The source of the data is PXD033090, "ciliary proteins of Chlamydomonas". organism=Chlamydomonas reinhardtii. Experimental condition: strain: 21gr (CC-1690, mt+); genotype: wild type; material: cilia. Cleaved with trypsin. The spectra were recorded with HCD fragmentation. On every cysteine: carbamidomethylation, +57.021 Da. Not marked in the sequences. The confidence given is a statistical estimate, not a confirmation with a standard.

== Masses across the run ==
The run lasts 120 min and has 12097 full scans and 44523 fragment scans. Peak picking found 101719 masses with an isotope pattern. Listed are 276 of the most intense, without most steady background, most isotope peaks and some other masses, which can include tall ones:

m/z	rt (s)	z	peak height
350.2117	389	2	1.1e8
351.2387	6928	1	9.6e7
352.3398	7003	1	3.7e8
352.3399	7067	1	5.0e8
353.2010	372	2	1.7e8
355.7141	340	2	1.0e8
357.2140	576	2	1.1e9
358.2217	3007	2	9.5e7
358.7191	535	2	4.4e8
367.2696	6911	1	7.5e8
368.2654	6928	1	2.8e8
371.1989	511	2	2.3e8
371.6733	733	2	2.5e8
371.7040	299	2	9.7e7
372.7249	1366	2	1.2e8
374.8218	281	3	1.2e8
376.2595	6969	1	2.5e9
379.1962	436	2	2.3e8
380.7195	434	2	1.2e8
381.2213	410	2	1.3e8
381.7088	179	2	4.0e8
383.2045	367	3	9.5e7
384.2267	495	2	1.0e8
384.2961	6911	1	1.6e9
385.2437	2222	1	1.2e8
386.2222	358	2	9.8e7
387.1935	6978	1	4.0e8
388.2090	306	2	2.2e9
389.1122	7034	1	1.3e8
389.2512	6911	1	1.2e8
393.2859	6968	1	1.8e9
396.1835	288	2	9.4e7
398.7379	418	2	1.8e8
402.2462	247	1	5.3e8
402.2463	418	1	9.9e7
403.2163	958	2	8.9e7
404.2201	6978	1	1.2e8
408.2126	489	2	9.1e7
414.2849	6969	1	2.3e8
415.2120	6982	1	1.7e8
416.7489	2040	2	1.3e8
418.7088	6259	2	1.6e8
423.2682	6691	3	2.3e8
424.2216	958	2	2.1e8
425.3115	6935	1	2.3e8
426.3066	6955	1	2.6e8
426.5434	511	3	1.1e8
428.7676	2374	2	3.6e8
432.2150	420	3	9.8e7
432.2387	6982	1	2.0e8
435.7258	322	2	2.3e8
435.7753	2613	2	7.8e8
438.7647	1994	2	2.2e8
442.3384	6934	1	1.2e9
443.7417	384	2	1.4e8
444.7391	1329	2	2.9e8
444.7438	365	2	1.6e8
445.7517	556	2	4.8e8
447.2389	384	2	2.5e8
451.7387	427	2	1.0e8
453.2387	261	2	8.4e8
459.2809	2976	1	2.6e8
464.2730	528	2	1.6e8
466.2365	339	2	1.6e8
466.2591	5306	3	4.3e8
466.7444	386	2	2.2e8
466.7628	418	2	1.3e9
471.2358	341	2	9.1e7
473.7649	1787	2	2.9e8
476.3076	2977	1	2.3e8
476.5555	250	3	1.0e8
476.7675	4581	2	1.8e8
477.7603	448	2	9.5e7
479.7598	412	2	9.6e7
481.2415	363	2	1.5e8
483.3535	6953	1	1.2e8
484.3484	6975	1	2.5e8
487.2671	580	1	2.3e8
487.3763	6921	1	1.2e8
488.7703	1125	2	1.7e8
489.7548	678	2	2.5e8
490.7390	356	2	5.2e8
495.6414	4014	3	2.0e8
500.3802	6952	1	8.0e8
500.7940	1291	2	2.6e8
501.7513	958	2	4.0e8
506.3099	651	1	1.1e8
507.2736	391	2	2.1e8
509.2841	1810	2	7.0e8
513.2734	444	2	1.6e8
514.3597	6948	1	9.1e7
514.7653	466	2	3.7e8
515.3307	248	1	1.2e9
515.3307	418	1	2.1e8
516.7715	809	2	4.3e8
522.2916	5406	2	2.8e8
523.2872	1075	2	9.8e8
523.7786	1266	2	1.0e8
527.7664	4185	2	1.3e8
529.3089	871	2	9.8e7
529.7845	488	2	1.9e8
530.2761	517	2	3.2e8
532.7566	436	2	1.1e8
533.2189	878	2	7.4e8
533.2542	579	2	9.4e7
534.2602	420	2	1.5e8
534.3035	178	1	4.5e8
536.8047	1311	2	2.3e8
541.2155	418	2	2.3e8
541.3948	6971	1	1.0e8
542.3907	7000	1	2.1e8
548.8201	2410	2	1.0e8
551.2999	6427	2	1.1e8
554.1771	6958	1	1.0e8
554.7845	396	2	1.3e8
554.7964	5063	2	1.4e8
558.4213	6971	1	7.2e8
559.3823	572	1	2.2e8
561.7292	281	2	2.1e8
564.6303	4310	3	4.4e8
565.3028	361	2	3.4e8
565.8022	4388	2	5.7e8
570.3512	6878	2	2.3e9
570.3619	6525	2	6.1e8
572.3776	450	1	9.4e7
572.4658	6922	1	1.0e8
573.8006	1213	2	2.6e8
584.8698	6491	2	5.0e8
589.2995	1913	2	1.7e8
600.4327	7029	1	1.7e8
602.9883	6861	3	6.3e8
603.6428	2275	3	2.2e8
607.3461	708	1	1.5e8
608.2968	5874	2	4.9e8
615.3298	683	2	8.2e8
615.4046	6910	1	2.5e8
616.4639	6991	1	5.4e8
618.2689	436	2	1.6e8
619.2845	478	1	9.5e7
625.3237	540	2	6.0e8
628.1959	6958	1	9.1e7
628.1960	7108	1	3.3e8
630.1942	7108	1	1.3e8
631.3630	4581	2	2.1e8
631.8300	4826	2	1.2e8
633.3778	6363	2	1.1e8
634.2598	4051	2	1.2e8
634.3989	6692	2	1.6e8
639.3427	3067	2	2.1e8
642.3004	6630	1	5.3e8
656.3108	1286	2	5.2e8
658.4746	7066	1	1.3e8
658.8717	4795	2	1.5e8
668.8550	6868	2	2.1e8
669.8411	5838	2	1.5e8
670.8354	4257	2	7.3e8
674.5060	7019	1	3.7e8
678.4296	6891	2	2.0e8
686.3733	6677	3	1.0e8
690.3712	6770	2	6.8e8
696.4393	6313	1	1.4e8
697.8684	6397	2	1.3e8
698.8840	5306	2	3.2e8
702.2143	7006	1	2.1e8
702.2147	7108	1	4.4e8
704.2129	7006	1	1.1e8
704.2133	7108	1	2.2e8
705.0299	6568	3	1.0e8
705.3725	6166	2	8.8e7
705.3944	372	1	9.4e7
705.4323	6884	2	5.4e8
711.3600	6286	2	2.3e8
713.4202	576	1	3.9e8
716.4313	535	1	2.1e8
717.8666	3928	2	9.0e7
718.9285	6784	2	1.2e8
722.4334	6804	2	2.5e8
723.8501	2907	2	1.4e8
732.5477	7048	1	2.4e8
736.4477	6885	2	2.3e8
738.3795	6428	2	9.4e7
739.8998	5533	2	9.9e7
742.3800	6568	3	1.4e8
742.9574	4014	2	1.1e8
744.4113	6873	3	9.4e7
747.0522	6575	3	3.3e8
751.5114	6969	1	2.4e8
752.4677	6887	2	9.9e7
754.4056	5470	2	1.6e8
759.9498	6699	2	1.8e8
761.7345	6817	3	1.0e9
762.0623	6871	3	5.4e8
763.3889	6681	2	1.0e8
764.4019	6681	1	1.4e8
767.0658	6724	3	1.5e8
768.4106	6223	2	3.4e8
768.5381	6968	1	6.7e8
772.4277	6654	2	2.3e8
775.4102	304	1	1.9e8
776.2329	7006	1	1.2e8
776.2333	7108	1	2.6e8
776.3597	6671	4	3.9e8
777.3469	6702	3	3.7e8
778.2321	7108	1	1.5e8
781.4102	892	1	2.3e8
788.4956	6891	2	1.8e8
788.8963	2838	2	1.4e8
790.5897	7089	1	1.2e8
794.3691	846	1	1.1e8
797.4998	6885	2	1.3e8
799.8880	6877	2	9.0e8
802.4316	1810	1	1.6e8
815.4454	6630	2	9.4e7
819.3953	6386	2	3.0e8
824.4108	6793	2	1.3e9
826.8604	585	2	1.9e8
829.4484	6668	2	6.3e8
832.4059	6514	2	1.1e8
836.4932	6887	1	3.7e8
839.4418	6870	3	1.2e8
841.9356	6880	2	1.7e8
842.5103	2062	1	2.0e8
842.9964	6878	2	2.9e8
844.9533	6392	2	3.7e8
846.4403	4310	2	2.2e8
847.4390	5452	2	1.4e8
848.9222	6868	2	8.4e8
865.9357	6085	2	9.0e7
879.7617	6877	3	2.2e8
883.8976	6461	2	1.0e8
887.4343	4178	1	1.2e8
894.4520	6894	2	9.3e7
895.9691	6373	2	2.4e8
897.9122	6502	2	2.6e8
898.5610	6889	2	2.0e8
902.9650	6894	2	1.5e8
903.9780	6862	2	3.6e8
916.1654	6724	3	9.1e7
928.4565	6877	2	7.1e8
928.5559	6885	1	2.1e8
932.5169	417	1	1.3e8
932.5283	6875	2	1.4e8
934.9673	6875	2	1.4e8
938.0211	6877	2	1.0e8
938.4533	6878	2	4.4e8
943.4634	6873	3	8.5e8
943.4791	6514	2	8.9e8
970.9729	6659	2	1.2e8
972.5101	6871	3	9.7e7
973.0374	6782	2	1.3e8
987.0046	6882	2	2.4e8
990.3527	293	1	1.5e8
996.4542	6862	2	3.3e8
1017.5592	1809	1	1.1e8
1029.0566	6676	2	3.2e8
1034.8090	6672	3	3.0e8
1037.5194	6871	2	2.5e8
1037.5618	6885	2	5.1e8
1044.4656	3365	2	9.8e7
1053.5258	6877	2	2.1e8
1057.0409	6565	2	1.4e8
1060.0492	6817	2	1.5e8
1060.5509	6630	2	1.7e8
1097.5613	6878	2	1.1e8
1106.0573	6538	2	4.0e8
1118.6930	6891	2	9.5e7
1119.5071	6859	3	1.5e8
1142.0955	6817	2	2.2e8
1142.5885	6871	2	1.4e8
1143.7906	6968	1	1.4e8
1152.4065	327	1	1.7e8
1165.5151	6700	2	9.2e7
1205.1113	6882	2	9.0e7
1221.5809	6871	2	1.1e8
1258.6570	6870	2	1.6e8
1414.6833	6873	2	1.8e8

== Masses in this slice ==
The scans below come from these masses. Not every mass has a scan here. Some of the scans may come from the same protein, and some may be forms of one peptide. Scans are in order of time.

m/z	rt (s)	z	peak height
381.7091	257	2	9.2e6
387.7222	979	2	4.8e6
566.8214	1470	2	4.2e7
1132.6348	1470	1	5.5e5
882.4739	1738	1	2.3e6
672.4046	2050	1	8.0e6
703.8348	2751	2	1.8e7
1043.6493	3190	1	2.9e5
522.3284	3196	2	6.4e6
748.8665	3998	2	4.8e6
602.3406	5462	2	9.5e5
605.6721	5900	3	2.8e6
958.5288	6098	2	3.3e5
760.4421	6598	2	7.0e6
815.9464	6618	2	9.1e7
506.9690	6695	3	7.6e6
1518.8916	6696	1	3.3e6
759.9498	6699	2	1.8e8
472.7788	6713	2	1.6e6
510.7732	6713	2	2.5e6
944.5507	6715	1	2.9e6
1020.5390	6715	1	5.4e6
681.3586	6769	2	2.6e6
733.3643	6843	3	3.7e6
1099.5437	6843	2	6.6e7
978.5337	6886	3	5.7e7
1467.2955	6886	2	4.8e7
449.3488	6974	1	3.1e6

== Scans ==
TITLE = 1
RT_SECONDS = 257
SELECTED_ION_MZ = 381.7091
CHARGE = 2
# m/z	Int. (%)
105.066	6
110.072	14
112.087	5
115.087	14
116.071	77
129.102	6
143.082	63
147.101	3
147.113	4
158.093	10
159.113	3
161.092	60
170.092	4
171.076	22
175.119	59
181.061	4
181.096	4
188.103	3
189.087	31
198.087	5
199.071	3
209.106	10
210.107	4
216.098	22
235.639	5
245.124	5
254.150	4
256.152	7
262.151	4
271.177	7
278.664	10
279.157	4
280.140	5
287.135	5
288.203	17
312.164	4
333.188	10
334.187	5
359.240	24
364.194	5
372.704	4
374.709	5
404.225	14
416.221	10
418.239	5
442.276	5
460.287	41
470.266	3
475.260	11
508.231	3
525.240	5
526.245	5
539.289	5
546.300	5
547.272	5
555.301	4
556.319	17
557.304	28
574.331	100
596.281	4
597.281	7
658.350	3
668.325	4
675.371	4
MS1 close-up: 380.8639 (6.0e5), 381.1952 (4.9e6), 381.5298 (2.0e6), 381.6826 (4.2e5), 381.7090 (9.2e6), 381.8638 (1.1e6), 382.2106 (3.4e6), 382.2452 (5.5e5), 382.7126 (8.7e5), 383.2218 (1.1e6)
Assigned peaks:
175.12: y1
288.20: y2
359.24: y3
460.29: y4
574.33: y5
189.09: b2
158.09: y1-NH3
271.18: y2-NH3
442.28: y4-H2O
556.32: y5-H2O
557.30: y5-NH3
278.66: y5-H2O++
279.16: y5-NH3++
658.35: y6-NH3
171.08: b2-H2O
161.09: a2
372.70: parent-H2O++
188.10: internal-TN-CO
198.09: internal-TN-H2O
216.10: internal-TN
287.14: internal-NTA
112.09: imm R-NH3
Likeliest peptide: STNTALR (0.99)
Source protein: Uncharacterized protein (CHLRE_09g392867v5, A0A2K3DCH9)

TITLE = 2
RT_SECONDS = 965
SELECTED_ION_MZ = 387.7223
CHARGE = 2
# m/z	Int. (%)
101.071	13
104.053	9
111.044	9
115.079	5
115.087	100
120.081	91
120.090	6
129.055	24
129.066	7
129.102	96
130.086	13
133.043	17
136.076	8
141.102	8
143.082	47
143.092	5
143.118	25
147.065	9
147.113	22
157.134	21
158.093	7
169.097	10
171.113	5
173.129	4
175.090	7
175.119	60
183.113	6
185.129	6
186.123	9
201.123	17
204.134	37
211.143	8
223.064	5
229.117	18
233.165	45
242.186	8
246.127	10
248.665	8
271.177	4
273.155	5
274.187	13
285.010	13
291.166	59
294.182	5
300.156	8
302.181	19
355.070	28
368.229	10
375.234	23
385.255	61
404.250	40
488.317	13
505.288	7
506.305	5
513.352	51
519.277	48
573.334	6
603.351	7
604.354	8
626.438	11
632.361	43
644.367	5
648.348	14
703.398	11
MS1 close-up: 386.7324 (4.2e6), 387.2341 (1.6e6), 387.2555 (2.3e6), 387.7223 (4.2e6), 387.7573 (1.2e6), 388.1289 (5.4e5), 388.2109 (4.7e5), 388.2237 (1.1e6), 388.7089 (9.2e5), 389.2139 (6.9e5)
Assigned peaks:
147.11: y1
204.13: y2
291.17: y3
404.25: y4
519.28: y5
632.36: y6
703.40: y7
143.08: b2
129.10: y1-H2O
130.09: y1-NH3
186.12: y2-H2O
273.16: y3-H2O
115.09: a2
300.16: internal-ALD
Likeliest peptide: AALDLSGK (0.99)
Source protein: Uncharacterized protein (CHLRE_09g392867v5, A0A2K3DCH9)

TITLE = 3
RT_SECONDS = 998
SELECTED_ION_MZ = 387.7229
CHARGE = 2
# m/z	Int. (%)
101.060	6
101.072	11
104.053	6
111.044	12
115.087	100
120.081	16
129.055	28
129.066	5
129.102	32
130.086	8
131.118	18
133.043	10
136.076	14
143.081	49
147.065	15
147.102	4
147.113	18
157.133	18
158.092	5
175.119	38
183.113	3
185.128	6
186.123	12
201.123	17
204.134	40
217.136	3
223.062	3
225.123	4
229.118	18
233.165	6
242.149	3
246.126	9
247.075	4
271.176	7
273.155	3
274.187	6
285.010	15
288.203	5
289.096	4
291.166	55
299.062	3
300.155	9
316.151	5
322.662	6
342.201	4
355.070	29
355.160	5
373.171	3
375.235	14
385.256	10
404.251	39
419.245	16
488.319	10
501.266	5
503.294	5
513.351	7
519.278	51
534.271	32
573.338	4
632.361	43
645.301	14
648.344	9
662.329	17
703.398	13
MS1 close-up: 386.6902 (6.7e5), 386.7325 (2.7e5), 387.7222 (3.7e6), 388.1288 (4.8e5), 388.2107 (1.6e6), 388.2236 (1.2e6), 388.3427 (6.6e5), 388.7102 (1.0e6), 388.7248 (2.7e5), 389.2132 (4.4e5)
The same precursor as scan 2. The peaks in common include that scan's b2, y1, y2, y3, y4, y5, y6 and y7.
Assigned peaks:
147.11: y1
204.13: y2
291.17: y3
404.25: y4
519.28: y5
632.36: y6
703.40: y7
143.08: b2
129.10: y1-H2O
130.09: y1-NH3
186.12: y2-H2O
273.16: y3-H2O
501.27: y5-H2O
115.09: a2
157.13: internal-AL-CO
183.11: internal-LS-H2O
185.13: internal-AL
201.12: internal-LS
229.12: internal-LD
300.16: internal-ALD
316.15: internal-DLS
342.20: internal-LDL
373.17: internal-DLSG
Likeliest peptide: AALDLSGK (0.99)
Source protein: Uncharacterized protein (CHLRE_09g392867v5, A0A2K3DCH9)

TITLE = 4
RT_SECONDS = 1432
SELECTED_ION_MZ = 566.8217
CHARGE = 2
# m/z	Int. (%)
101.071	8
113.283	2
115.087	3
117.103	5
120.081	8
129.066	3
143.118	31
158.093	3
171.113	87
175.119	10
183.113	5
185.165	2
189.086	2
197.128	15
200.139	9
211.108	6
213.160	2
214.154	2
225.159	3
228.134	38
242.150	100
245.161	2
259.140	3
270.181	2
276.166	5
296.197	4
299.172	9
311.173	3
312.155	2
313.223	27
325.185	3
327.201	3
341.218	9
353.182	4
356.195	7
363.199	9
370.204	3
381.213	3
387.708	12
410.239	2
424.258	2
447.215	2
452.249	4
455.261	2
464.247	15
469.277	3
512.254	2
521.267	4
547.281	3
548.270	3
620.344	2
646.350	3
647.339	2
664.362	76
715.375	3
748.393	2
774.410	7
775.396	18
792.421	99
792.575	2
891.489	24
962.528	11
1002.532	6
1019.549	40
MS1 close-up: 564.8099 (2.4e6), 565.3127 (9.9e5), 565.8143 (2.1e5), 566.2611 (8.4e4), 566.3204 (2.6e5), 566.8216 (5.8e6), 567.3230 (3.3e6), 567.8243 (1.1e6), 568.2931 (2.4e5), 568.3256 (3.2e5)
Assigned peaks:
175.12: y1
276.17: y2
363.20: y3
464.25: y4
664.36: y6
792.42: y7
891.49: y8
962.53: y9
1019.55: y10
171.11: b2
242.15: b3
341.22: b4
469.28: b5
158.09: y1-NH3
259.14: y2-NH3
447.22: y4-NH3
547.28: y5-H2O
548.27: y5-NH3
646.35: y6-H2O
647.34: y6-NH3
774.41: y7-H2O
775.40: y7-NH3
387.71: y7-H2O++
452.25: b5-NH3
143.12: a2
214.15: a3
313.22: a4
129.07: internal-GA
189.09: internal-TS
200.14: internal-VQ-CO
228.13: internal-VQ
299.17: internal-AVQ
327.20: internal-VQV
356.20: internal-GAVQ
101.07: imm Q
Likeliest peptide: IGAVQVTTSTR (0.99)
Source protein: Uncharacterized protein (CHLRE_09g392867v5, A0A2K3DCH9)

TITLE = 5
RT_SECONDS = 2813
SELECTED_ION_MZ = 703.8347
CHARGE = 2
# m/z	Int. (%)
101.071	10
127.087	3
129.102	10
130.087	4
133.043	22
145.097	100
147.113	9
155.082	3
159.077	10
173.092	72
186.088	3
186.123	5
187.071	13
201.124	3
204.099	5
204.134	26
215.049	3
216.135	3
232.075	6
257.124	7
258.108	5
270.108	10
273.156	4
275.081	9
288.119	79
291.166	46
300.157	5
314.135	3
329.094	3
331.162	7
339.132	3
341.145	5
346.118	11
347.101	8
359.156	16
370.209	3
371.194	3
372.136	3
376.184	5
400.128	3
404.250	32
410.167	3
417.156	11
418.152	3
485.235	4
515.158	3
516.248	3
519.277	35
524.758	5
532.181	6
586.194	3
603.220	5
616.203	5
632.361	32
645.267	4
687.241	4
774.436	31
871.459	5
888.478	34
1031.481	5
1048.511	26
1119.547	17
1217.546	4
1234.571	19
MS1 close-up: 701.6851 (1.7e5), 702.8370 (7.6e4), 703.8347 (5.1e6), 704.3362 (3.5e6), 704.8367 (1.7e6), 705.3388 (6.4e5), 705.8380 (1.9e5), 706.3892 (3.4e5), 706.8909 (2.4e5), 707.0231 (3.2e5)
Compared with scan 3, this peptide measures about 632.22 Da heavier. Shared peaks include that scan's y1, y2, y3, y4, y5 and y6.
Assigned peaks:
147.11: y1
204.13: y2
291.17: y3
404.25: y4
519.28: y5
632.36: y6
774.44: y8
888.48: y9
1048.51: y10
524.76: y10++
1119.55: y11
1234.57: y12
173.09: b2
288.12: b3
359.16: b4
129.10: y1-H2O
130.09: y1-NH3
186.12: y2-H2O
273.16: y3-H2O
871.46: y9-NH3
1031.48: y10-NH3
516.25: y10-NH3++
1217.55: y12-NH3
155.08: b2-H2O
270.11: b3-H2O
341.15: b4-H2O
616.20: b6-NH3
687.24: b7-NH3
145.10: a2
331.16: a4
159.08: internal-AD-CO
186.09: internal-NA
187.07: internal-AD
201.12: internal-LS
232.08: internal-AC
257.12: internal-NAA
258.11: internal-ADA
275.08: internal-CN
300.16: internal-ALD
346.12: internal-ACN
347.10: internal-DAC
370.21: internal-NAAL
371.19: internal-AALD
417.16: internal-ACNA
133.04: imm C(cam)
Likeliest peptide: TADACNAALDLSGK (0.99)
Source protein: Uncharacterized protein (CHLRE_09g392867v5, A0A2K3DCH9)

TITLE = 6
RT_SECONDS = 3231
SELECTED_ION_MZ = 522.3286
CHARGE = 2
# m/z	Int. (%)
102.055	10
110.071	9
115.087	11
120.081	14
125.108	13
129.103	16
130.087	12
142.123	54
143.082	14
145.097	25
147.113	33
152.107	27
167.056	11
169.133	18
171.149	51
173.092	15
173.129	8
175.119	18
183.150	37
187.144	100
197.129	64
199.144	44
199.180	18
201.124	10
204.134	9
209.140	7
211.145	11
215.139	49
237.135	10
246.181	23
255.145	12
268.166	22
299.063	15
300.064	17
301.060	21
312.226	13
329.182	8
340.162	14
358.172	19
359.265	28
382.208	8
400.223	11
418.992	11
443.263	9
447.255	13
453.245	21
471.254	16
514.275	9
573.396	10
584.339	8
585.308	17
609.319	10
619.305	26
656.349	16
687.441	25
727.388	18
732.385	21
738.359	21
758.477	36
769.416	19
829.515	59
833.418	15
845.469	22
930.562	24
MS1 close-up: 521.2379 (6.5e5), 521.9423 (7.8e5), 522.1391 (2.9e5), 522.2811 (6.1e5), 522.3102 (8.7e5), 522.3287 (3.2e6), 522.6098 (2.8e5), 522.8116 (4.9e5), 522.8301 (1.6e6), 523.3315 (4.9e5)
Assigned peaks:
147.11: y1
246.18: y2
359.27: y3
573.40: y5
687.44: y6
758.48: y7
829.52: y8
930.56: y9
215.14: b2
471.25: b5
129.10: y1-H2O
130.09: y1-NH3
197.13: b2-H2O
268.17: b3-H2O
453.25: b5-H2O
187.14: a2
443.26: a5
329.18: internal-NTI
358.17: internal-TAAN
400.22: internal-ANTI
Likeliest peptide: LTAANTIIVK (0.99)
Source protein: Uncharacterized protein (CHLRE_09g392867v5, A0A2K3DCH9)

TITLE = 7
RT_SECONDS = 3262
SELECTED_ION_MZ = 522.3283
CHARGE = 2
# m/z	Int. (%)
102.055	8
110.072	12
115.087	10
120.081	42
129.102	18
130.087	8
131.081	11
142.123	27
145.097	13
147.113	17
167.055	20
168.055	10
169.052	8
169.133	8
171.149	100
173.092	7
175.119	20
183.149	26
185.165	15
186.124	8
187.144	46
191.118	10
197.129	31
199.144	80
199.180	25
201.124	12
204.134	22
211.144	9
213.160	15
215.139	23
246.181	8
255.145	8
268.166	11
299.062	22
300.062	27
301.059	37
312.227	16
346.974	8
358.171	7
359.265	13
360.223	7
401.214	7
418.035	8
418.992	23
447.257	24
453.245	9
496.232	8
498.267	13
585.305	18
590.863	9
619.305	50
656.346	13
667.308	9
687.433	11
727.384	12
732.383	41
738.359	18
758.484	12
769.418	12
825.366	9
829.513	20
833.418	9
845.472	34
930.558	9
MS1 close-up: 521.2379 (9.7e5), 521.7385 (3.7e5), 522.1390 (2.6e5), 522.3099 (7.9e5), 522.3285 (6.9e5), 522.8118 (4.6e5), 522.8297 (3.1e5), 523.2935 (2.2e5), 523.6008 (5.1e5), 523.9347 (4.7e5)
The same precursor as scan 6. The peaks in common include that scan's b2, y1, y2, y3, y6, y7, y8 and y9.
Assigned peaks:
147.11: y1
246.18: y2
359.27: y3
687.43: y6
758.48: y7
829.51: y8
930.56: y9
215.14: b2
129.10: y1-H2O
130.09: y1-NH3
197.13: b2-H2O
268.17: b3-H2O
453.25: b5-H2O
187.14: a2
Likeliest peptide: LTAANTIIVK (0.99)
Source protein: Uncharacterized protein (CHLRE_09g392867v5, A0A2K3DCH9)

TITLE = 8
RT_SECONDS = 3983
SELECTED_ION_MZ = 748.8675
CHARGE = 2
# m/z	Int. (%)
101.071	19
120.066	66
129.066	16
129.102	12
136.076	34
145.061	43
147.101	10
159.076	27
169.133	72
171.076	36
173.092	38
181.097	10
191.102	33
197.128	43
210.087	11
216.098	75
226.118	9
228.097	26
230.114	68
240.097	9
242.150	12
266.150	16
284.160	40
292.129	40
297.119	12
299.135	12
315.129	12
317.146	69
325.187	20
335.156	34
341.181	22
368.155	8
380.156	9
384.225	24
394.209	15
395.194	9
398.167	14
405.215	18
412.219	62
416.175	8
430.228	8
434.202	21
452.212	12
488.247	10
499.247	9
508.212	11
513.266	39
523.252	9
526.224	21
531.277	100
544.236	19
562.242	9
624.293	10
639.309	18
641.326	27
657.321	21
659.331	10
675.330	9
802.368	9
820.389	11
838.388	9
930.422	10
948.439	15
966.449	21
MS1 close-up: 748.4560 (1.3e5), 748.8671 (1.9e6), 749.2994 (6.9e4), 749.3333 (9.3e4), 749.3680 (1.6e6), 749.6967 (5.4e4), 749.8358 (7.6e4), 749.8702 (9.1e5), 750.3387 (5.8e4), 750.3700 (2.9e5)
Assigned peaks:
120.07: y1
191.10: y2
335.16: y4
531.28: y6
659.33: y7
159.08: b2
562.24: b7
675.33: b8
838.39: b9
966.45: b10
173.09: y2-H2O
230.11: y3-H2O
317.15: y4-H2O
513.27: y6-H2O
641.33: y7-H2O
228.10: b3-H2O
315.13: b4-H2O
416.18: b5-H2O
544.24: b7-H2O
657.32: b8-H2O
820.39: b9-H2O
948.44: b10-H2O
129.07: internal-GA
145.06: internal-SG
169.13: internal-PV-CO
197.13: internal-PV
216.10: internal-SGA
226.12: internal-QP
242.15: internal-GAL
266.15: internal-PVS-H2O
284.16: internal-PVS
292.13: internal-YQ
325.19: internal-QPV
341.18: internal-PVSG
405.22: internal-LYQ
412.22: internal-QPVS
488.25: internal-YQPV
101.07: imm Q
136.08: imm Y
Likeliest peptide: GTSSTGALYQPVSGAT (0.99)
Source protein: Uncharacterized protein (CHLRE_09g392867v5, A0A2K3DCH9)

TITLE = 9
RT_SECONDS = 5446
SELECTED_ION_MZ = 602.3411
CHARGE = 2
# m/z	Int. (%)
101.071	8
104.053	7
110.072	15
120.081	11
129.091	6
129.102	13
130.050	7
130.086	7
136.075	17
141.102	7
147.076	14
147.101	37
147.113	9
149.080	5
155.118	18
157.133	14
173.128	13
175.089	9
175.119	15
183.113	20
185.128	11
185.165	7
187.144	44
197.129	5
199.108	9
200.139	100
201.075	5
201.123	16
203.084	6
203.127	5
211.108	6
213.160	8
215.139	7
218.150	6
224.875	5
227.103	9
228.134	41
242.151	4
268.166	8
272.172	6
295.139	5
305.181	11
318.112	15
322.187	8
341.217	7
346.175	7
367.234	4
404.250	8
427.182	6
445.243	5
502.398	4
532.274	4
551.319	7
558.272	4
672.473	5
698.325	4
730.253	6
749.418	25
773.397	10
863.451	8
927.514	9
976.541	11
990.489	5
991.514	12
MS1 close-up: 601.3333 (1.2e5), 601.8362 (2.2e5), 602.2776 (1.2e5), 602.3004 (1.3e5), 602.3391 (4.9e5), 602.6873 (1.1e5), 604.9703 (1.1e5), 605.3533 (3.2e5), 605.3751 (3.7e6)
Assigned peaks:
147.11: y1
218.15: y2
305.18: y3
404.25: y4
551.32: y5
749.42: y7
976.54: y9
228.13: b2
341.22: b3
129.10: y1-H2O
130.09: y1-NH3
201.12: y2-NH3
211.11: b2-NH3
200.14: a2
346.18: internal-PTF
445.24: internal-PTFV
532.27: internal-PTFVS
120.08: imm F
Likeliest peptide: NILNPTFVSAK (0.99)
Source protein: Uncharacterized protein (CHLRE_09g392867v5, A0A2K3DCH9)

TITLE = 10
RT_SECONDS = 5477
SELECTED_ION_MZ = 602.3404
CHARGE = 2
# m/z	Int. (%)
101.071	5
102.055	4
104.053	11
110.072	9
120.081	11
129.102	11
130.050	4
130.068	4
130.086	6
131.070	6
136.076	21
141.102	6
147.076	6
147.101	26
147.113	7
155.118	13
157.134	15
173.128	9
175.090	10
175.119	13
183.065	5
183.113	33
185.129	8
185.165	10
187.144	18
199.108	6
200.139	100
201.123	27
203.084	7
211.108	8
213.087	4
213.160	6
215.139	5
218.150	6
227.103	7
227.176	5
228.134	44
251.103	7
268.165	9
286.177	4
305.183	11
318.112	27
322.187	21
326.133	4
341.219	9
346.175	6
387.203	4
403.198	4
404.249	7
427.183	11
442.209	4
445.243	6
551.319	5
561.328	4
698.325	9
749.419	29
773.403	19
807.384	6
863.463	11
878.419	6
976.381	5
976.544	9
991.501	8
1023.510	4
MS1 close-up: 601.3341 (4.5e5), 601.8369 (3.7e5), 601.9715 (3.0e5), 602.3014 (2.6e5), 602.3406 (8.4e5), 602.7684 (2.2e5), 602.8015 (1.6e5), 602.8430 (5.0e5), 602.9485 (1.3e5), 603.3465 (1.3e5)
The same precursor as scan 9. Shared peaks include scan 9's b3, y1, y2, y3, y4, y5, y7 and y9.
Assigned peaks:
147.11: y1
218.15: y2
305.18: y3
404.25: y4
551.32: y5
749.42: y7
863.46: y8
976.54: y9
228.13: b2
341.22: b3
129.10: y1-H2O
130.09: y1-NH3
201.12: y2-NH3
211.11: b2-NH3
200.14: a2
346.18: internal-PTF
445.24: internal-PTFV
120.08: imm F
Likeliest peptide: NILNPTFVSAK (0.99)
Source protein: Uncharacterized protein (CHLRE_09g392867v5, A0A2K3DCH9)

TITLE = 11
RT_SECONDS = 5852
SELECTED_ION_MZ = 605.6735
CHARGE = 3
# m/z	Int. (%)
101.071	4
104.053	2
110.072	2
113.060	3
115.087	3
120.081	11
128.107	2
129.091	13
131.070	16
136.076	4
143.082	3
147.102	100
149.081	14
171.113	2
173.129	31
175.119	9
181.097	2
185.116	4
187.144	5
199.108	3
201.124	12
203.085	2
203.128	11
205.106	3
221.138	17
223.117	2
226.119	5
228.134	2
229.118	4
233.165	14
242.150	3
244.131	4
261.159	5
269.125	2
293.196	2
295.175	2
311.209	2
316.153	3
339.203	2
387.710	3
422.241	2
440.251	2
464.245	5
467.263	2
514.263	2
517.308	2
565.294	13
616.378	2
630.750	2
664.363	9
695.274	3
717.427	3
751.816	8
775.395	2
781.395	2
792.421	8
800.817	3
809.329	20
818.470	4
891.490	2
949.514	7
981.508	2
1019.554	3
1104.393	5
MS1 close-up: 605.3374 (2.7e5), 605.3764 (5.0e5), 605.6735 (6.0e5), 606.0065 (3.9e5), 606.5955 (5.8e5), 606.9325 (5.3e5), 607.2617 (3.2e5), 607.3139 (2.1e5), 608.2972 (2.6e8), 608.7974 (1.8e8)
Relative to scan 4, this peptide measures about 682.37 Da heavier. The peaks in common include that scan's y1, y4, y6, y7, y8 and y10.
Assigned peaks:
175.12: y1
464.25: y4
565.29: y5
664.36: y6
792.42: y7
891.49: y8
1019.55: y10
143.08: b2
244.13: b3
775.40: y7-NH3
387.71: y7-H2O++
226.12: b3-H2O
339.20: b4-H2O
467.26: b5-H2O
115.09: a2
101.07: imm Q
Likeliest peptide: AATIQPTIGAVQVTTSTR (0.99)
Source protein: Uncharacterized protein (CHLRE_09g392867v5, A0A2K3DCH9)

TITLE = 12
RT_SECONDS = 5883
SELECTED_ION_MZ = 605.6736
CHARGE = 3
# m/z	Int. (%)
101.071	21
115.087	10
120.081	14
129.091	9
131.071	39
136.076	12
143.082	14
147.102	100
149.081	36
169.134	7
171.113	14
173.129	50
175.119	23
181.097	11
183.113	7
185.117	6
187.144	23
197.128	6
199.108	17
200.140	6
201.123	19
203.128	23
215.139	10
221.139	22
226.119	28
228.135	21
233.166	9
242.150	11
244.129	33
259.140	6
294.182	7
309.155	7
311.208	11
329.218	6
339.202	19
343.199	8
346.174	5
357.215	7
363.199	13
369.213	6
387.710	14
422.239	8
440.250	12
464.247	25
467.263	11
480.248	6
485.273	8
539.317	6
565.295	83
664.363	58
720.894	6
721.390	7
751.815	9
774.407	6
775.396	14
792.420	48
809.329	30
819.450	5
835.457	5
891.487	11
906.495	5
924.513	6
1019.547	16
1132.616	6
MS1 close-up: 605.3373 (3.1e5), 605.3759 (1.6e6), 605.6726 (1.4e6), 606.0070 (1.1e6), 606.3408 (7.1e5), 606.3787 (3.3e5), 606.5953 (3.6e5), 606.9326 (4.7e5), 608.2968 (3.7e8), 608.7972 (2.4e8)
Same precursor as scan 11. Shared peaks include that scan's b3, y1, y4, y5, y6, y7, y8 and y10.
Assigned peaks:
175.12: y1
363.20: y3
464.25: y4
565.30: y5
664.36: y6
792.42: y7
891.49: y8
1019.55: y10
143.08: b2
244.13: b3
357.22: b4
485.27: b5
924.51: b10
259.14: y2-NH3
346.17: y3-NH3
774.41: y7-H2O
775.40: y7-NH3
387.71: y7-H2O++
720.89: y14-H2O++
721.39: y14-NH3++
226.12: b3-H2O
339.20: b4-H2O
467.26: b5-H2O
906.50: b10-H2O
115.09: a2
329.22: a4
171.11: internal-IG
173.13: internal-VT-CO
181.10: internal-PT-H2O
183.11: internal-VT-H2O
187.14: internal-TI-CO
197.13: internal-TI-H2O
199.11: internal-PT
200.14: internal-VQ-CO
201.12: internal-VT
215.14: internal-TI
228.14: internal-VQ
242.15: internal-IQ
343.20: internal-TIQ
369.21: internal-PTIG
440.25: internal-TIQP
539.32: internal-PTIGAV
101.07: imm Q
Likeliest peptide: AATIQPTIGAVQVTTSTR (0.99)
Source protein: Uncharacterized protein (CHLRE_09g392867v5, A0A2K3DCH9)

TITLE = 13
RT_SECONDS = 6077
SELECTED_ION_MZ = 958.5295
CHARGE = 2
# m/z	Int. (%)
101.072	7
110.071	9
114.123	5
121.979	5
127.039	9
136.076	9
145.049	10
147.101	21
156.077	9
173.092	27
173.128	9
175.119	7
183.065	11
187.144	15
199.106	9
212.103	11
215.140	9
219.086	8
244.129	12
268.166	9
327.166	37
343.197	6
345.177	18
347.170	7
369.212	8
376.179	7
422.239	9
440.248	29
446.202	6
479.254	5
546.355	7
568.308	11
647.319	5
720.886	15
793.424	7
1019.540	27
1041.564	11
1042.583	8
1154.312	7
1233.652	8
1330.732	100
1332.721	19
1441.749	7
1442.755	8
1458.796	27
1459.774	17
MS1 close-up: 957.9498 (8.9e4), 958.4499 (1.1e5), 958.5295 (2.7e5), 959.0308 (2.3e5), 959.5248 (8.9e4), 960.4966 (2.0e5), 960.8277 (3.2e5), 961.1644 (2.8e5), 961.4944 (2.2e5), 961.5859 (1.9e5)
Relative to scan 12, the neutral mass is about 101.05 Da heavier. The peaks in common include that scan's y1 and y10. Shifted by that mass: that scan's b2 to 244.13 (b3 here), b3 to 345.18 (b4 here).
Assigned peaks:
175.12: y1
1019.54: y10
1330.73: y13
1458.80: y14
173.09: b2
244.13: b3
345.18: b4
327.17: b4-H2O
440.25: b5-H2O
568.31: b6-H2O
187.14: internal-TI-CO
199.11: internal-PT
215.14: internal-TI
343.20: internal-TIQ
369.21: internal-PTIG
101.07: imm Q
Likeliest peptide: TAATIQPTIGAVQVTTSTR (0.90)
Source protein: Uncharacterized protein (CHLRE_09g392867v5, A0A2K3DCH9)

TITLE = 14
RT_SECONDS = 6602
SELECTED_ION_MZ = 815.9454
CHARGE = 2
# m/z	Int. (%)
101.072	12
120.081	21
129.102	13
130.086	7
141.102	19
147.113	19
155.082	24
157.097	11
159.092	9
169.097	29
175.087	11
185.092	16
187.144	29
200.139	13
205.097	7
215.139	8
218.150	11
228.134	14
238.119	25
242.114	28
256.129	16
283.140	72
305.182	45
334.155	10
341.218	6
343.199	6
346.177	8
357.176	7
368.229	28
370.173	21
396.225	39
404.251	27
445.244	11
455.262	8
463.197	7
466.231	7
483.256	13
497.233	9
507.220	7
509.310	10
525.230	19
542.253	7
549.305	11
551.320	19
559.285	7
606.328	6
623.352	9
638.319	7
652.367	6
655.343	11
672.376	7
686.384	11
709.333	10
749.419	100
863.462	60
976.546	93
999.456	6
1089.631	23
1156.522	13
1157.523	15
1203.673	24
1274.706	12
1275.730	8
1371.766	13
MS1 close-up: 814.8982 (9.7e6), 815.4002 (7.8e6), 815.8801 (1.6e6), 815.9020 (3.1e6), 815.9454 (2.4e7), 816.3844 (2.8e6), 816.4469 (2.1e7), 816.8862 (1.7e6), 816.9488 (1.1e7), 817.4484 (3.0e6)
Relative to scan 9, this peptide measures about 427.21 Da heavier. Recurring here: that scan's y1, y2, y3, y4, y5, y7 and y9. Shifted by that mass: that scan's b2 to 655.34 (b7 here).
Assigned peaks:
147.11: y1
218.15: y2
305.18: y3
404.25: y4
551.32: y5
652.37: y6
749.42: y7
863.46: y8
976.55: y9
1089.63: y10
1203.67: y11
1274.71: y12
1371.77: y13
686.38: y13++
357.18: b4
542.25: b6
655.34: b7
129.10: y1-H2O
130.09: y1-NH3
200.14: y2-H2O
155.08: b2-H2O
242.11: b3-H2O
525.23: b6-NH3
638.32: b7-NH3
141.10: internal-PA-CO
157.10: internal-SP-CO
169.10: internal-PA
185.09: internal-SP
228.13: internal-NI
238.12: internal-SPA-H2O
256.13: internal-SPA
283.14: internal-PAN
341.22: internal-NIL
346.18: internal-PTF
370.17: internal-SPAN
396.23: internal-PANI
445.24: internal-PTFV
455.26: internal-NILN
509.31: internal-PANIL
623.35: internal-PANILN
120.08: imm F
Likeliest peptide: ATSPANILNPTFVSAK (0.99)
Source protein: Uncharacterized protein (CHLRE_09g392867v5, A0A2K3DCH9)

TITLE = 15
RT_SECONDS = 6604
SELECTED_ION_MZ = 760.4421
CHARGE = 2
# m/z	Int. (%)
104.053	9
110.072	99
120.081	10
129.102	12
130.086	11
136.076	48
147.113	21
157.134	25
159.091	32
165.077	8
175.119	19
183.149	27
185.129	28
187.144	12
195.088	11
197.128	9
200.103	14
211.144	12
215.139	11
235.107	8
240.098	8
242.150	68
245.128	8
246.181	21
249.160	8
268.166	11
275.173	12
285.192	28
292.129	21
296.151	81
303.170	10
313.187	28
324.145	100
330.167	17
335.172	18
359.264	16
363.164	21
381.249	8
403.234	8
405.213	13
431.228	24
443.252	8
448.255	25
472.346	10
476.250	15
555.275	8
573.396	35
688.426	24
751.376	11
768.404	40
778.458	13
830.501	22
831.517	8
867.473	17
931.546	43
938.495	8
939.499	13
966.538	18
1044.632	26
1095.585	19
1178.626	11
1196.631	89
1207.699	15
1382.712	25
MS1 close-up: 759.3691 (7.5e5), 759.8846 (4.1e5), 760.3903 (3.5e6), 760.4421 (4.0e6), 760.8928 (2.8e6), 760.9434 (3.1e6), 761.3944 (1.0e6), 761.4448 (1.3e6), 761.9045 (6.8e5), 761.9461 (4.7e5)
Compared with scan 6, this peptide measures about 476.23 Da heavier. The peaks in common include scan 6's y1, y2, y3 and y5.
Assigned peaks:
147.11: y1
246.18: y2
359.26: y3
472.35: y4
573.40: y5
688.43: y6
830.50: y8
931.55: y9
1044.63: y10
1207.70: y11
185.13: b2
242.15: b3
313.19: b4
476.25: b5
129.10: y1-H2O
130.09: y1-NH3
157.13: a2
285.19: a4
448.26: a5
200.10: internal-AGA
292.13: internal-GAY
330.17: internal-N[Deamidated]TI
363.16: internal-AGAY
405.21: internal-GAYL
443.25: internal-N[Deamidated]TII
136.08: imm Y
Likeliest peptide: LAGAYLTAAN[Deamidated]TIIVK (0.99)
Source protein: Uncharacterized protein (CHLRE_09g392867v5, A0A2K3DCH9)

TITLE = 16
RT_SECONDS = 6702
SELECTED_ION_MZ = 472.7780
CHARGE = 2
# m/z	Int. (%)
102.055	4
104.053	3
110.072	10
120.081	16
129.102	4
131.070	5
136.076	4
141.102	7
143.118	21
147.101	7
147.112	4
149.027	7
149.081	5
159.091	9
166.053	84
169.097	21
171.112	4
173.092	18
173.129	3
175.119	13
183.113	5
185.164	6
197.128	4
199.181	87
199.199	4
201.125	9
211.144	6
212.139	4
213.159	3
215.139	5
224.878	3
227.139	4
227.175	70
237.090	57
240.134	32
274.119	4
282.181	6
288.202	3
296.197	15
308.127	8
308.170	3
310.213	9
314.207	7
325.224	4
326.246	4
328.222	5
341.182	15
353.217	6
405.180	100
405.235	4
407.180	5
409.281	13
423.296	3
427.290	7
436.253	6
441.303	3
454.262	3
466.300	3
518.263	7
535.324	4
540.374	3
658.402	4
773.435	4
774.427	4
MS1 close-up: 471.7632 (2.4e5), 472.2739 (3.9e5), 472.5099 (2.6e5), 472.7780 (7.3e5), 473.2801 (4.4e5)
Assigned peaks:
166.05: y1
237.09: y2
308.13: y3
405.18: y4
518.26: y5
227.18: b2
326.25: b3
427.29: b4
540.37: b5
102.06: y1-CH4SO
173.09: y2-CH4SO
341.18: y4-CH4SO
454.26: y5-CH4SO
409.28: b4-H2O
199.18: a2
141.10: internal-PA-CO
169.10: internal-PA
173.13: internal-VT-CO
183.11: internal-VT-H2O
185.16: internal-LV-CO
197.13: internal-TL-H2O
201.13: internal-VT
211.14: internal-LP
213.16: internal-LV
215.14: internal-TL
240.13: internal-PAA
282.18: internal-LPA
296.20: internal-LVT-H2O
314.21: internal-LVT
353.22: internal-LPAA
104.05: imm M
Likeliest peptide: LLVTLPAAM[Oxidation] (0.99)
Source protein: Uncharacterized protein (CHLRE_09g392867v5, A0A2K3DCH9)

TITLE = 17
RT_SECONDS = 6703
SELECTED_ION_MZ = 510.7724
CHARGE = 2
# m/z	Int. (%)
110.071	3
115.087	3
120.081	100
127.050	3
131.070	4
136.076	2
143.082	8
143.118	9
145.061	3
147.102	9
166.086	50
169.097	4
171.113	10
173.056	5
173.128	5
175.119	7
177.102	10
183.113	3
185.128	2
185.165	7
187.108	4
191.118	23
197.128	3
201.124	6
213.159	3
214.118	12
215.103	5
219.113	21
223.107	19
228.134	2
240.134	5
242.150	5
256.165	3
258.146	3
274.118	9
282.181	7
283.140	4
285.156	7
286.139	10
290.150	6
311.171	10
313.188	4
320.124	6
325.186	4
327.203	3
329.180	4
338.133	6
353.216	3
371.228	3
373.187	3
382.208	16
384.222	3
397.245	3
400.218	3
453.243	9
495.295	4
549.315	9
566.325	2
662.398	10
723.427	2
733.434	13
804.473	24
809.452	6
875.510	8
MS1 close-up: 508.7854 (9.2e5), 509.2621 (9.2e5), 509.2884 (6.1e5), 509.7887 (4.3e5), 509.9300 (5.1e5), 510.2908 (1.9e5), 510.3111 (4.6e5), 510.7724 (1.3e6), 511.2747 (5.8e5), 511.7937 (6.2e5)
Assigned peaks:
166.09: y1
223.11: y2
338.13: y3
201.12: b2
371.23: b4
320.12: y3-H2O
183.11: b2-H2O
282.18: b3-H2O
353.22: b4-H2O
495.30: b6-H2O
566.33: b7-H2O
173.13: a2
214.12: internal-AAA
240.13: internal-SVA-H2O
242.15: internal-VAA
258.15: internal-SVA
285.16: internal-AAAA
286.14: internal-AVD
313.19: internal-VAAA
329.18: internal-SVAA
120.08: imm F
Likeliest peptide: LSVAAAAVDGF (0.99)
Source protein: Uncharacterized protein (CHLRE_09g392867v5, A0A2K3DCH9)

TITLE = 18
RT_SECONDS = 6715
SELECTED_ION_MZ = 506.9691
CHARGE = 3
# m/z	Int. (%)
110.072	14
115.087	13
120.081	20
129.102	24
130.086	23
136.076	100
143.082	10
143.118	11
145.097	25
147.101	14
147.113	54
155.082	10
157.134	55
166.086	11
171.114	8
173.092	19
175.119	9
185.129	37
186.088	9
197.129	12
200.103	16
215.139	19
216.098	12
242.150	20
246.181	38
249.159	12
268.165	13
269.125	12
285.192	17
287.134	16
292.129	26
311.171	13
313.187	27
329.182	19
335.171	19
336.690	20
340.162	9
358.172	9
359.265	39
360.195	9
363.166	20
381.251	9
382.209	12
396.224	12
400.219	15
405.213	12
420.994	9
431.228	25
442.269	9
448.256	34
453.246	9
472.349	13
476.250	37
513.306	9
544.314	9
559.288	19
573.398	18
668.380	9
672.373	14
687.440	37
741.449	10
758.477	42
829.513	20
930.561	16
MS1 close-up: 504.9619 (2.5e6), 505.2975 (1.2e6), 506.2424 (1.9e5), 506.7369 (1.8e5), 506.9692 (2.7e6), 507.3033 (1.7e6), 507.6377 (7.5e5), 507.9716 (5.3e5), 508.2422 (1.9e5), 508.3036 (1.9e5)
Compared with scan 15, the neutral mass is about 0.98 Da lighter. Recurring here: that scan's b3, b4, b5, y1, y2, y3, y4 and y5. Moved by the same mass: scan 15's y6 to 687.44, y8 to 829.51, y9 to 930.56.
Assigned peaks:
147.11: y1
246.18: y2
359.27: y3
472.35: y4
573.40: y5
687.44: y6
758.48: y7
829.51: y8
930.56: y9
185.13: b2
242.15: b3
313.19: b4
476.25: b5
129.10: y1-H2O
130.09: y1-NH3
741.45: y7-NH3
672.37: b7-H2O
157.13: a2
285.19: a4
448.26: a5
115.09: internal-AA-CO
143.08: internal-AA
145.10: internal-TA-CO
155.08: internal-TA-H2O
173.09: internal-TA
186.09: internal-AN
197.13: internal-LT-H2O
200.10: internal-AGA
215.14: internal-LT
216.10: internal-NT
269.13: internal-ANT-H2O
287.13: internal-ANT
292.13: internal-GAY
311.17: internal-NTI-H2O
329.18: internal-NTI
358.17: internal-TAAN
363.17: internal-AGAY
400.22: internal-ANTI
405.21: internal-GAYL
442.27: internal-NTII
136.08: imm Y
Likeliest peptide: LAGAYLTAANTIIVK (0.99)
Source protein: Uncharacterized protein (CHLRE_09g392867v5, A0A2K3DCH9)

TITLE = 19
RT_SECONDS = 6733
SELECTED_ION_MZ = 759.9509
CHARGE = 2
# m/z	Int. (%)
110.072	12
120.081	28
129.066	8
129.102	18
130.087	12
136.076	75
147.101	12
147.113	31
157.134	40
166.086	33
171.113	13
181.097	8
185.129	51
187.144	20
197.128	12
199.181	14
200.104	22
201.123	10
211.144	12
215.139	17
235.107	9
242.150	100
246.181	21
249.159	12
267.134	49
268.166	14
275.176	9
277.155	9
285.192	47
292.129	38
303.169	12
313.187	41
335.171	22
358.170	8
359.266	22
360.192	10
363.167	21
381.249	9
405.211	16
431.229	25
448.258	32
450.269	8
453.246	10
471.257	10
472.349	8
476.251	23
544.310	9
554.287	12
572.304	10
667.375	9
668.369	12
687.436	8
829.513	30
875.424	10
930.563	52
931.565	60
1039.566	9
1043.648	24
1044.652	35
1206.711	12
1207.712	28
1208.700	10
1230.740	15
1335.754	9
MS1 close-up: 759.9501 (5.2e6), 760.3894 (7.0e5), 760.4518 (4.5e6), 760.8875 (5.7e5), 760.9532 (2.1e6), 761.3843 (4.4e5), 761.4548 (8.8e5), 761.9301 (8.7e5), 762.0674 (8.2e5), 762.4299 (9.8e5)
The same neutral mass as scan 18, in a different charge state and at about the same time. Recurring here: that scan's b5, y1, y2, y3, y4, y6, y8 and y9.
Assigned peaks:
147.11: y1
246.18: y2
359.27: y3
472.35: y4
687.44: y6
829.51: y8
930.56: y9
1043.65: y10
1206.71: y11
185.13: b2
242.15: b3
313.19: b4
476.25: b5
129.10: y1-H2O
130.09: y1-NH3
157.13: a2
285.19: a4
448.26: a5
200.10: internal-AGA
292.13: internal-GAY
358.17: internal-TAAN
363.17: internal-AGAY
405.21: internal-GAYL
136.08: imm Y
931.57: y9 isotope
Likeliest peptide: LAGAYLTAANTIIVK (0.99)
Source protein: Uncharacterized protein (CHLRE_09g392867v5, A0A2K3DCH9)

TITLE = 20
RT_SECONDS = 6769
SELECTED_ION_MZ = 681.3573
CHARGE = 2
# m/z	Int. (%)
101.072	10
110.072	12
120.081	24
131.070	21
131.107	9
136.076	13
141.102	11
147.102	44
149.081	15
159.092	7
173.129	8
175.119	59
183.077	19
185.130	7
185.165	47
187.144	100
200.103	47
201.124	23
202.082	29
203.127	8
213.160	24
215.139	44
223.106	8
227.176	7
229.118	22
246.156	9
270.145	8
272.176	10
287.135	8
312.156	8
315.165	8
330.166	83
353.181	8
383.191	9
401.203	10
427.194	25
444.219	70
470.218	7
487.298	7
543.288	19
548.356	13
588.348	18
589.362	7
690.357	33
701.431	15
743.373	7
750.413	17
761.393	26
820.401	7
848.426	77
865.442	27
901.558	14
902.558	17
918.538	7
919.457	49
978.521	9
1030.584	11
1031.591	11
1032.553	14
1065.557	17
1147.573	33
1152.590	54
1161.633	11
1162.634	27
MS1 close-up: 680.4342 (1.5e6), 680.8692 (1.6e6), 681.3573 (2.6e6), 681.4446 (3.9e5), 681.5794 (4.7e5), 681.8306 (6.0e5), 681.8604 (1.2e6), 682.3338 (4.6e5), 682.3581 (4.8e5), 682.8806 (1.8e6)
Assigned peaks:
175.12: y1
444.22: y4
543.29: y5
690.36: y6
761.39: y7
848.43: y8
919.46: y9
1032.55: y10
1147.57: y11
215.14: b2
330.17: b3
427.19: y4-NH3
312.16: b3-H2O
187.14: a2
185.13: internal-LA
201.12: internal-LD-CO
229.12: internal-LD
120.08: imm F
Likeliest peptide: TLDLASAFVPGDR (0.99)
Source protein: Uncharacterized protein (CHLRE_09g392867v5, A0A2K3DCH9)

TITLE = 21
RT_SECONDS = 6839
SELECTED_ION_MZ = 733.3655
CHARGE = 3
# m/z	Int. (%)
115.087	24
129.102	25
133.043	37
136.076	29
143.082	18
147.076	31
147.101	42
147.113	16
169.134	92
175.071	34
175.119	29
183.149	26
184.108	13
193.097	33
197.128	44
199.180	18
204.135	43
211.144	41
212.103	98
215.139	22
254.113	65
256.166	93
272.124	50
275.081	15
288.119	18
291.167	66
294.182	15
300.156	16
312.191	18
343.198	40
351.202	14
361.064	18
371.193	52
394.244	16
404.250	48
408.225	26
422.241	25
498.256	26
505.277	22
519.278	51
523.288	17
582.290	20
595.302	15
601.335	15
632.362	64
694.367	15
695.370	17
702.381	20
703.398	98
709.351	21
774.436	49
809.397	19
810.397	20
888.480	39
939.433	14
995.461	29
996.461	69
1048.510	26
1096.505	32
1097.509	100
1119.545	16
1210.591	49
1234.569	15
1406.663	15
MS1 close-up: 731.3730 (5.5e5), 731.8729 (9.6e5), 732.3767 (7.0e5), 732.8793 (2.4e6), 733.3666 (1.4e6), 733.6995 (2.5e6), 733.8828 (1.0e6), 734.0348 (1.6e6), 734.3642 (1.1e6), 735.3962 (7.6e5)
Against scan 5, this peptide measures about 791.42 Da heavier. Recurring here: that scan's y4, y5, y6, y8, y9, y10, y11 and y12.
Assigned peaks:
147.11: y1
204.14: y2
291.17: y3
404.25: y4
519.28: y5
632.36: y6
703.40: y7
774.44: y8
888.48: y9
1048.51: y10
1119.55: y11
1234.57: y12
1406.66: y14
175.07: b2
272.12: b3
371.19: b4
582.29: b6
129.10: y1-H2O
343.20: y7-H2O++
254.11: b3-H2O
147.08: a2
256.17: internal-AAL
288.12: internal-TAD
294.18: internal-PVP
300.16: internal-ALD
312.19: internal-PLT
408.23: internal-PVPN
422.24: internal-PNPL
498.26: internal-PLTAD
505.28: internal-PVPNP
523.29: internal-PNPLT
133.04: imm C(cam)
Likeliest peptide: SSPVPNPLTADACNAALDLSGK (0.99)
Source protein: Uncharacterized protein (CHLRE_09g392867v5, A0A2K3DCH9)

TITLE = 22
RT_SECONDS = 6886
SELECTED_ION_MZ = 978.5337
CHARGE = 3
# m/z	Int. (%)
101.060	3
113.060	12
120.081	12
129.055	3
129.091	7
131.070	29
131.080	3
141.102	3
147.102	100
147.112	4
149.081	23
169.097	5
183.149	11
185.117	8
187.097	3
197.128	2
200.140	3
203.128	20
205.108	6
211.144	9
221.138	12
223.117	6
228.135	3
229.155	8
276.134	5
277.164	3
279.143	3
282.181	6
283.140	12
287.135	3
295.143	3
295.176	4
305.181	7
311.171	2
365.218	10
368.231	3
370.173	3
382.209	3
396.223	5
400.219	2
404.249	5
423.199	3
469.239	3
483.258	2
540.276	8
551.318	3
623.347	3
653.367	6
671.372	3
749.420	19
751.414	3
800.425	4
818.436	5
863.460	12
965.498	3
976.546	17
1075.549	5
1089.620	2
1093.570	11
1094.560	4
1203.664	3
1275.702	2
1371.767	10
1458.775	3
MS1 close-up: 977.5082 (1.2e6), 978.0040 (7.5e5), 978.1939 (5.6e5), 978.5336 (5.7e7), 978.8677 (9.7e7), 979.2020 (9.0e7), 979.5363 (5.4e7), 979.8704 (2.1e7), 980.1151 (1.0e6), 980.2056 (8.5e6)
Relative to scan 14, this peptide measures about 1302.70 Da heavier. The peaks in common include scan 14's y4, y5, y7, y8, y9, y10, y11 and y13.
Assigned peaks:
147.11: y1
305.18: y3
404.25: y4
551.32: y5
749.42: y7
863.46: y8
976.55: y9
1089.62: y10
1203.66: y11
1371.77: y13
1458.78: y14
400.22: b5
671.37: b8
818.44: b9
965.50: b10
1093.57: b11
200.14: y2-H2O
311.17: b4-H2O
382.21: b5-H2O
469.24: b6-H2O
540.28: b7-H2O
653.37: b8-H2O
800.43: b9-H2O
1075.55: b11-H2O
282.18: internal-PLA
283.14: internal-PAN
287.14: internal-GTGA
370.17: internal-SPAN
396.22: internal-PANI
423.20: internal-FFQ
623.35: internal-PANILN
120.08: imm F
Likeliest peptide: LGTGASALFFQPLATSPANILNPTFVSAK (0.99)
Source protein: Uncharacterized protein (CHLRE_09g392867v5, A0A2K3DCH9)

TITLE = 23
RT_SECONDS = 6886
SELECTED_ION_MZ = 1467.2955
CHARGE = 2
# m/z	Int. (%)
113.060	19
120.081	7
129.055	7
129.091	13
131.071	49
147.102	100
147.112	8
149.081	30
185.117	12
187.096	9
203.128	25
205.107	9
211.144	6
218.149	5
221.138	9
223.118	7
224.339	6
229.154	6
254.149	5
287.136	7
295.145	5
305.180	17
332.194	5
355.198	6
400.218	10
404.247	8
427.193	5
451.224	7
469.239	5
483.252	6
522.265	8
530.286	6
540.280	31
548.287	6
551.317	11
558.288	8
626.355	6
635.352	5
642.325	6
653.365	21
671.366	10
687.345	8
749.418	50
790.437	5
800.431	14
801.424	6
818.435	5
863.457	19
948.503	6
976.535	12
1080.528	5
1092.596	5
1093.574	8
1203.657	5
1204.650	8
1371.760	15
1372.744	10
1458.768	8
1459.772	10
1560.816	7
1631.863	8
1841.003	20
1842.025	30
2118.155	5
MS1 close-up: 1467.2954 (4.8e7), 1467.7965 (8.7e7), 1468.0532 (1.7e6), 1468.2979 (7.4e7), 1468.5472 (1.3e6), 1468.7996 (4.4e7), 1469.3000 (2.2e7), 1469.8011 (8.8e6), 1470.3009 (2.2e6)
Same neutral mass as scan 22, in a different charge state and at about the same time. Shared peaks include scan 22's y4, y5, y7, y8, y9, y11, y13 and y14.
Assigned peaks:
147.11: y1
218.15: y2
305.18: y3
404.25: y4
551.32: y5
749.42: y7
863.46: y8
976.54: y9
1203.66: y11
1371.76: y13
1458.77: y14
1841.00: y18
400.22: b5
558.29: b7
671.37: b8
818.44: b9
1093.57: b11
254.15: b3-H2O
469.24: b6-H2O
540.28: b7-H2O
653.37: b8-H2O
800.43: b9-H2O
790.44: a9
287.14: internal-GTGA
332.19: internal-ALF
120.08: imm F
1459.77: y14 isotope
Likeliest peptide: LGTGASALFFQPLATSPANILNPTFVSAK (0.99)
Source protein: Uncharacterized protein (CHLRE_09g392867v5, A0A2K3DCH9)

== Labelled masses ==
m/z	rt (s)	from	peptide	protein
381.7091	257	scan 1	STNTALR	Uncharacterized protein (A0A2K3DCH9)
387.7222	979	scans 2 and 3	AALDLSGK	Uncharacterized protein (A0A2K3DCH9)
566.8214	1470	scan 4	IGAVQVTTSTR	Uncharacterized protein (A0A2K3DCH9)
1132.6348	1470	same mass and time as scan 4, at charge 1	IGAVQVTTSTR	Uncharacterized protein (A0A2K3DCH9)
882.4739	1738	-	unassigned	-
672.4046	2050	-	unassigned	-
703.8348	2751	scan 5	TADACNAALDLSGK	Uncharacterized protein (A0A2K3DCH9)
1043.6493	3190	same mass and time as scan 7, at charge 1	LTAANTIIVK	Uncharacterized protein (A0A2K3DCH9)
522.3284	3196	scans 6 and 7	LTAANTIIVK	Uncharacterized protein (A0A2K3DCH9)
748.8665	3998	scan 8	GTSSTGALYQPVSGAT	Uncharacterized protein (A0A2K3DCH9)
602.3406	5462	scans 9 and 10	NILNPTFVSAK	Uncharacterized protein (A0A2K3DCH9)
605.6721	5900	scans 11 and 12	AATIQPTIGAVQVTTSTR	Uncharacterized protein (A0A2K3DCH9)
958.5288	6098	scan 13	TAATIQPTIGAVQVTTSTR	Uncharacterized protein (A0A2K3DCH9)
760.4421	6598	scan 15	LAGAYLTAAN[Deamidated]TIIVK	Uncharacterized protein (A0A2K3DCH9)
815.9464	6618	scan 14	ATSPANILNPTFVSAK	Uncharacterized protein (A0A2K3DCH9)
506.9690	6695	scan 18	LAGAYLTAANTIIVK	Uncharacterized protein (A0A2K3DCH9)
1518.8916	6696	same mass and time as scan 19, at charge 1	LAGAYLTAANTIIVK	Uncharacterized protein (A0A2K3DCH9)
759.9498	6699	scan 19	LAGAYLTAANTIIVK	Uncharacterized protein (A0A2K3DCH9)
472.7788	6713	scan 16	LLVTLPAAM[Oxidation]	Uncharacterized protein (A0A2K3DCH9)
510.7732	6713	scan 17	LSVAAAAVDGF	Uncharacterized protein (A0A2K3DCH9)
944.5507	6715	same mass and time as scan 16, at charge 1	LLVTLPAAM[Oxidation]	Uncharacterized protein (A0A2K3DCH9)
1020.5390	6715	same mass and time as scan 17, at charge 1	LSVAAAAVDGF	Uncharacterized protein (A0A2K3DCH9)
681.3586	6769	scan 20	TLDLASAFVPGDR	Uncharacterized protein (A0A2K3DCH9)
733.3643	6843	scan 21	SSPVPNPLTADACNAALDLSGK	Uncharacterized protein (A0A2K3DCH9)
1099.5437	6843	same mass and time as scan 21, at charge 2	SSPVPNPLTADACNAALDLSGK	Uncharacterized protein (A0A2K3DCH9)
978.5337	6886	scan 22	LGTGASALFFQPLATSPANILNPTFVSAK	Uncharacterized protein (A0A2K3DCH9)
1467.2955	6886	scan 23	LGTGASALFFQPLATSPANILNPTFVSAK	Uncharacterized protein (A0A2K3DCH9)
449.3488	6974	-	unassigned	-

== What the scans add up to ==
- Scans 1, 2, 3, 4, 5, 6, 7, 8, 9, 10, 11, 12, 13, 14, 15, 16, 17, 18, 19, 20, 21, 22 and 23: 16 peptides of Uncharacterized protein (CHLRE_09g392867v5, A0A2K3DCH9). These scans cover residues 728-753, 905-969, 984-996 and 1001-1036 of its 4389 residues.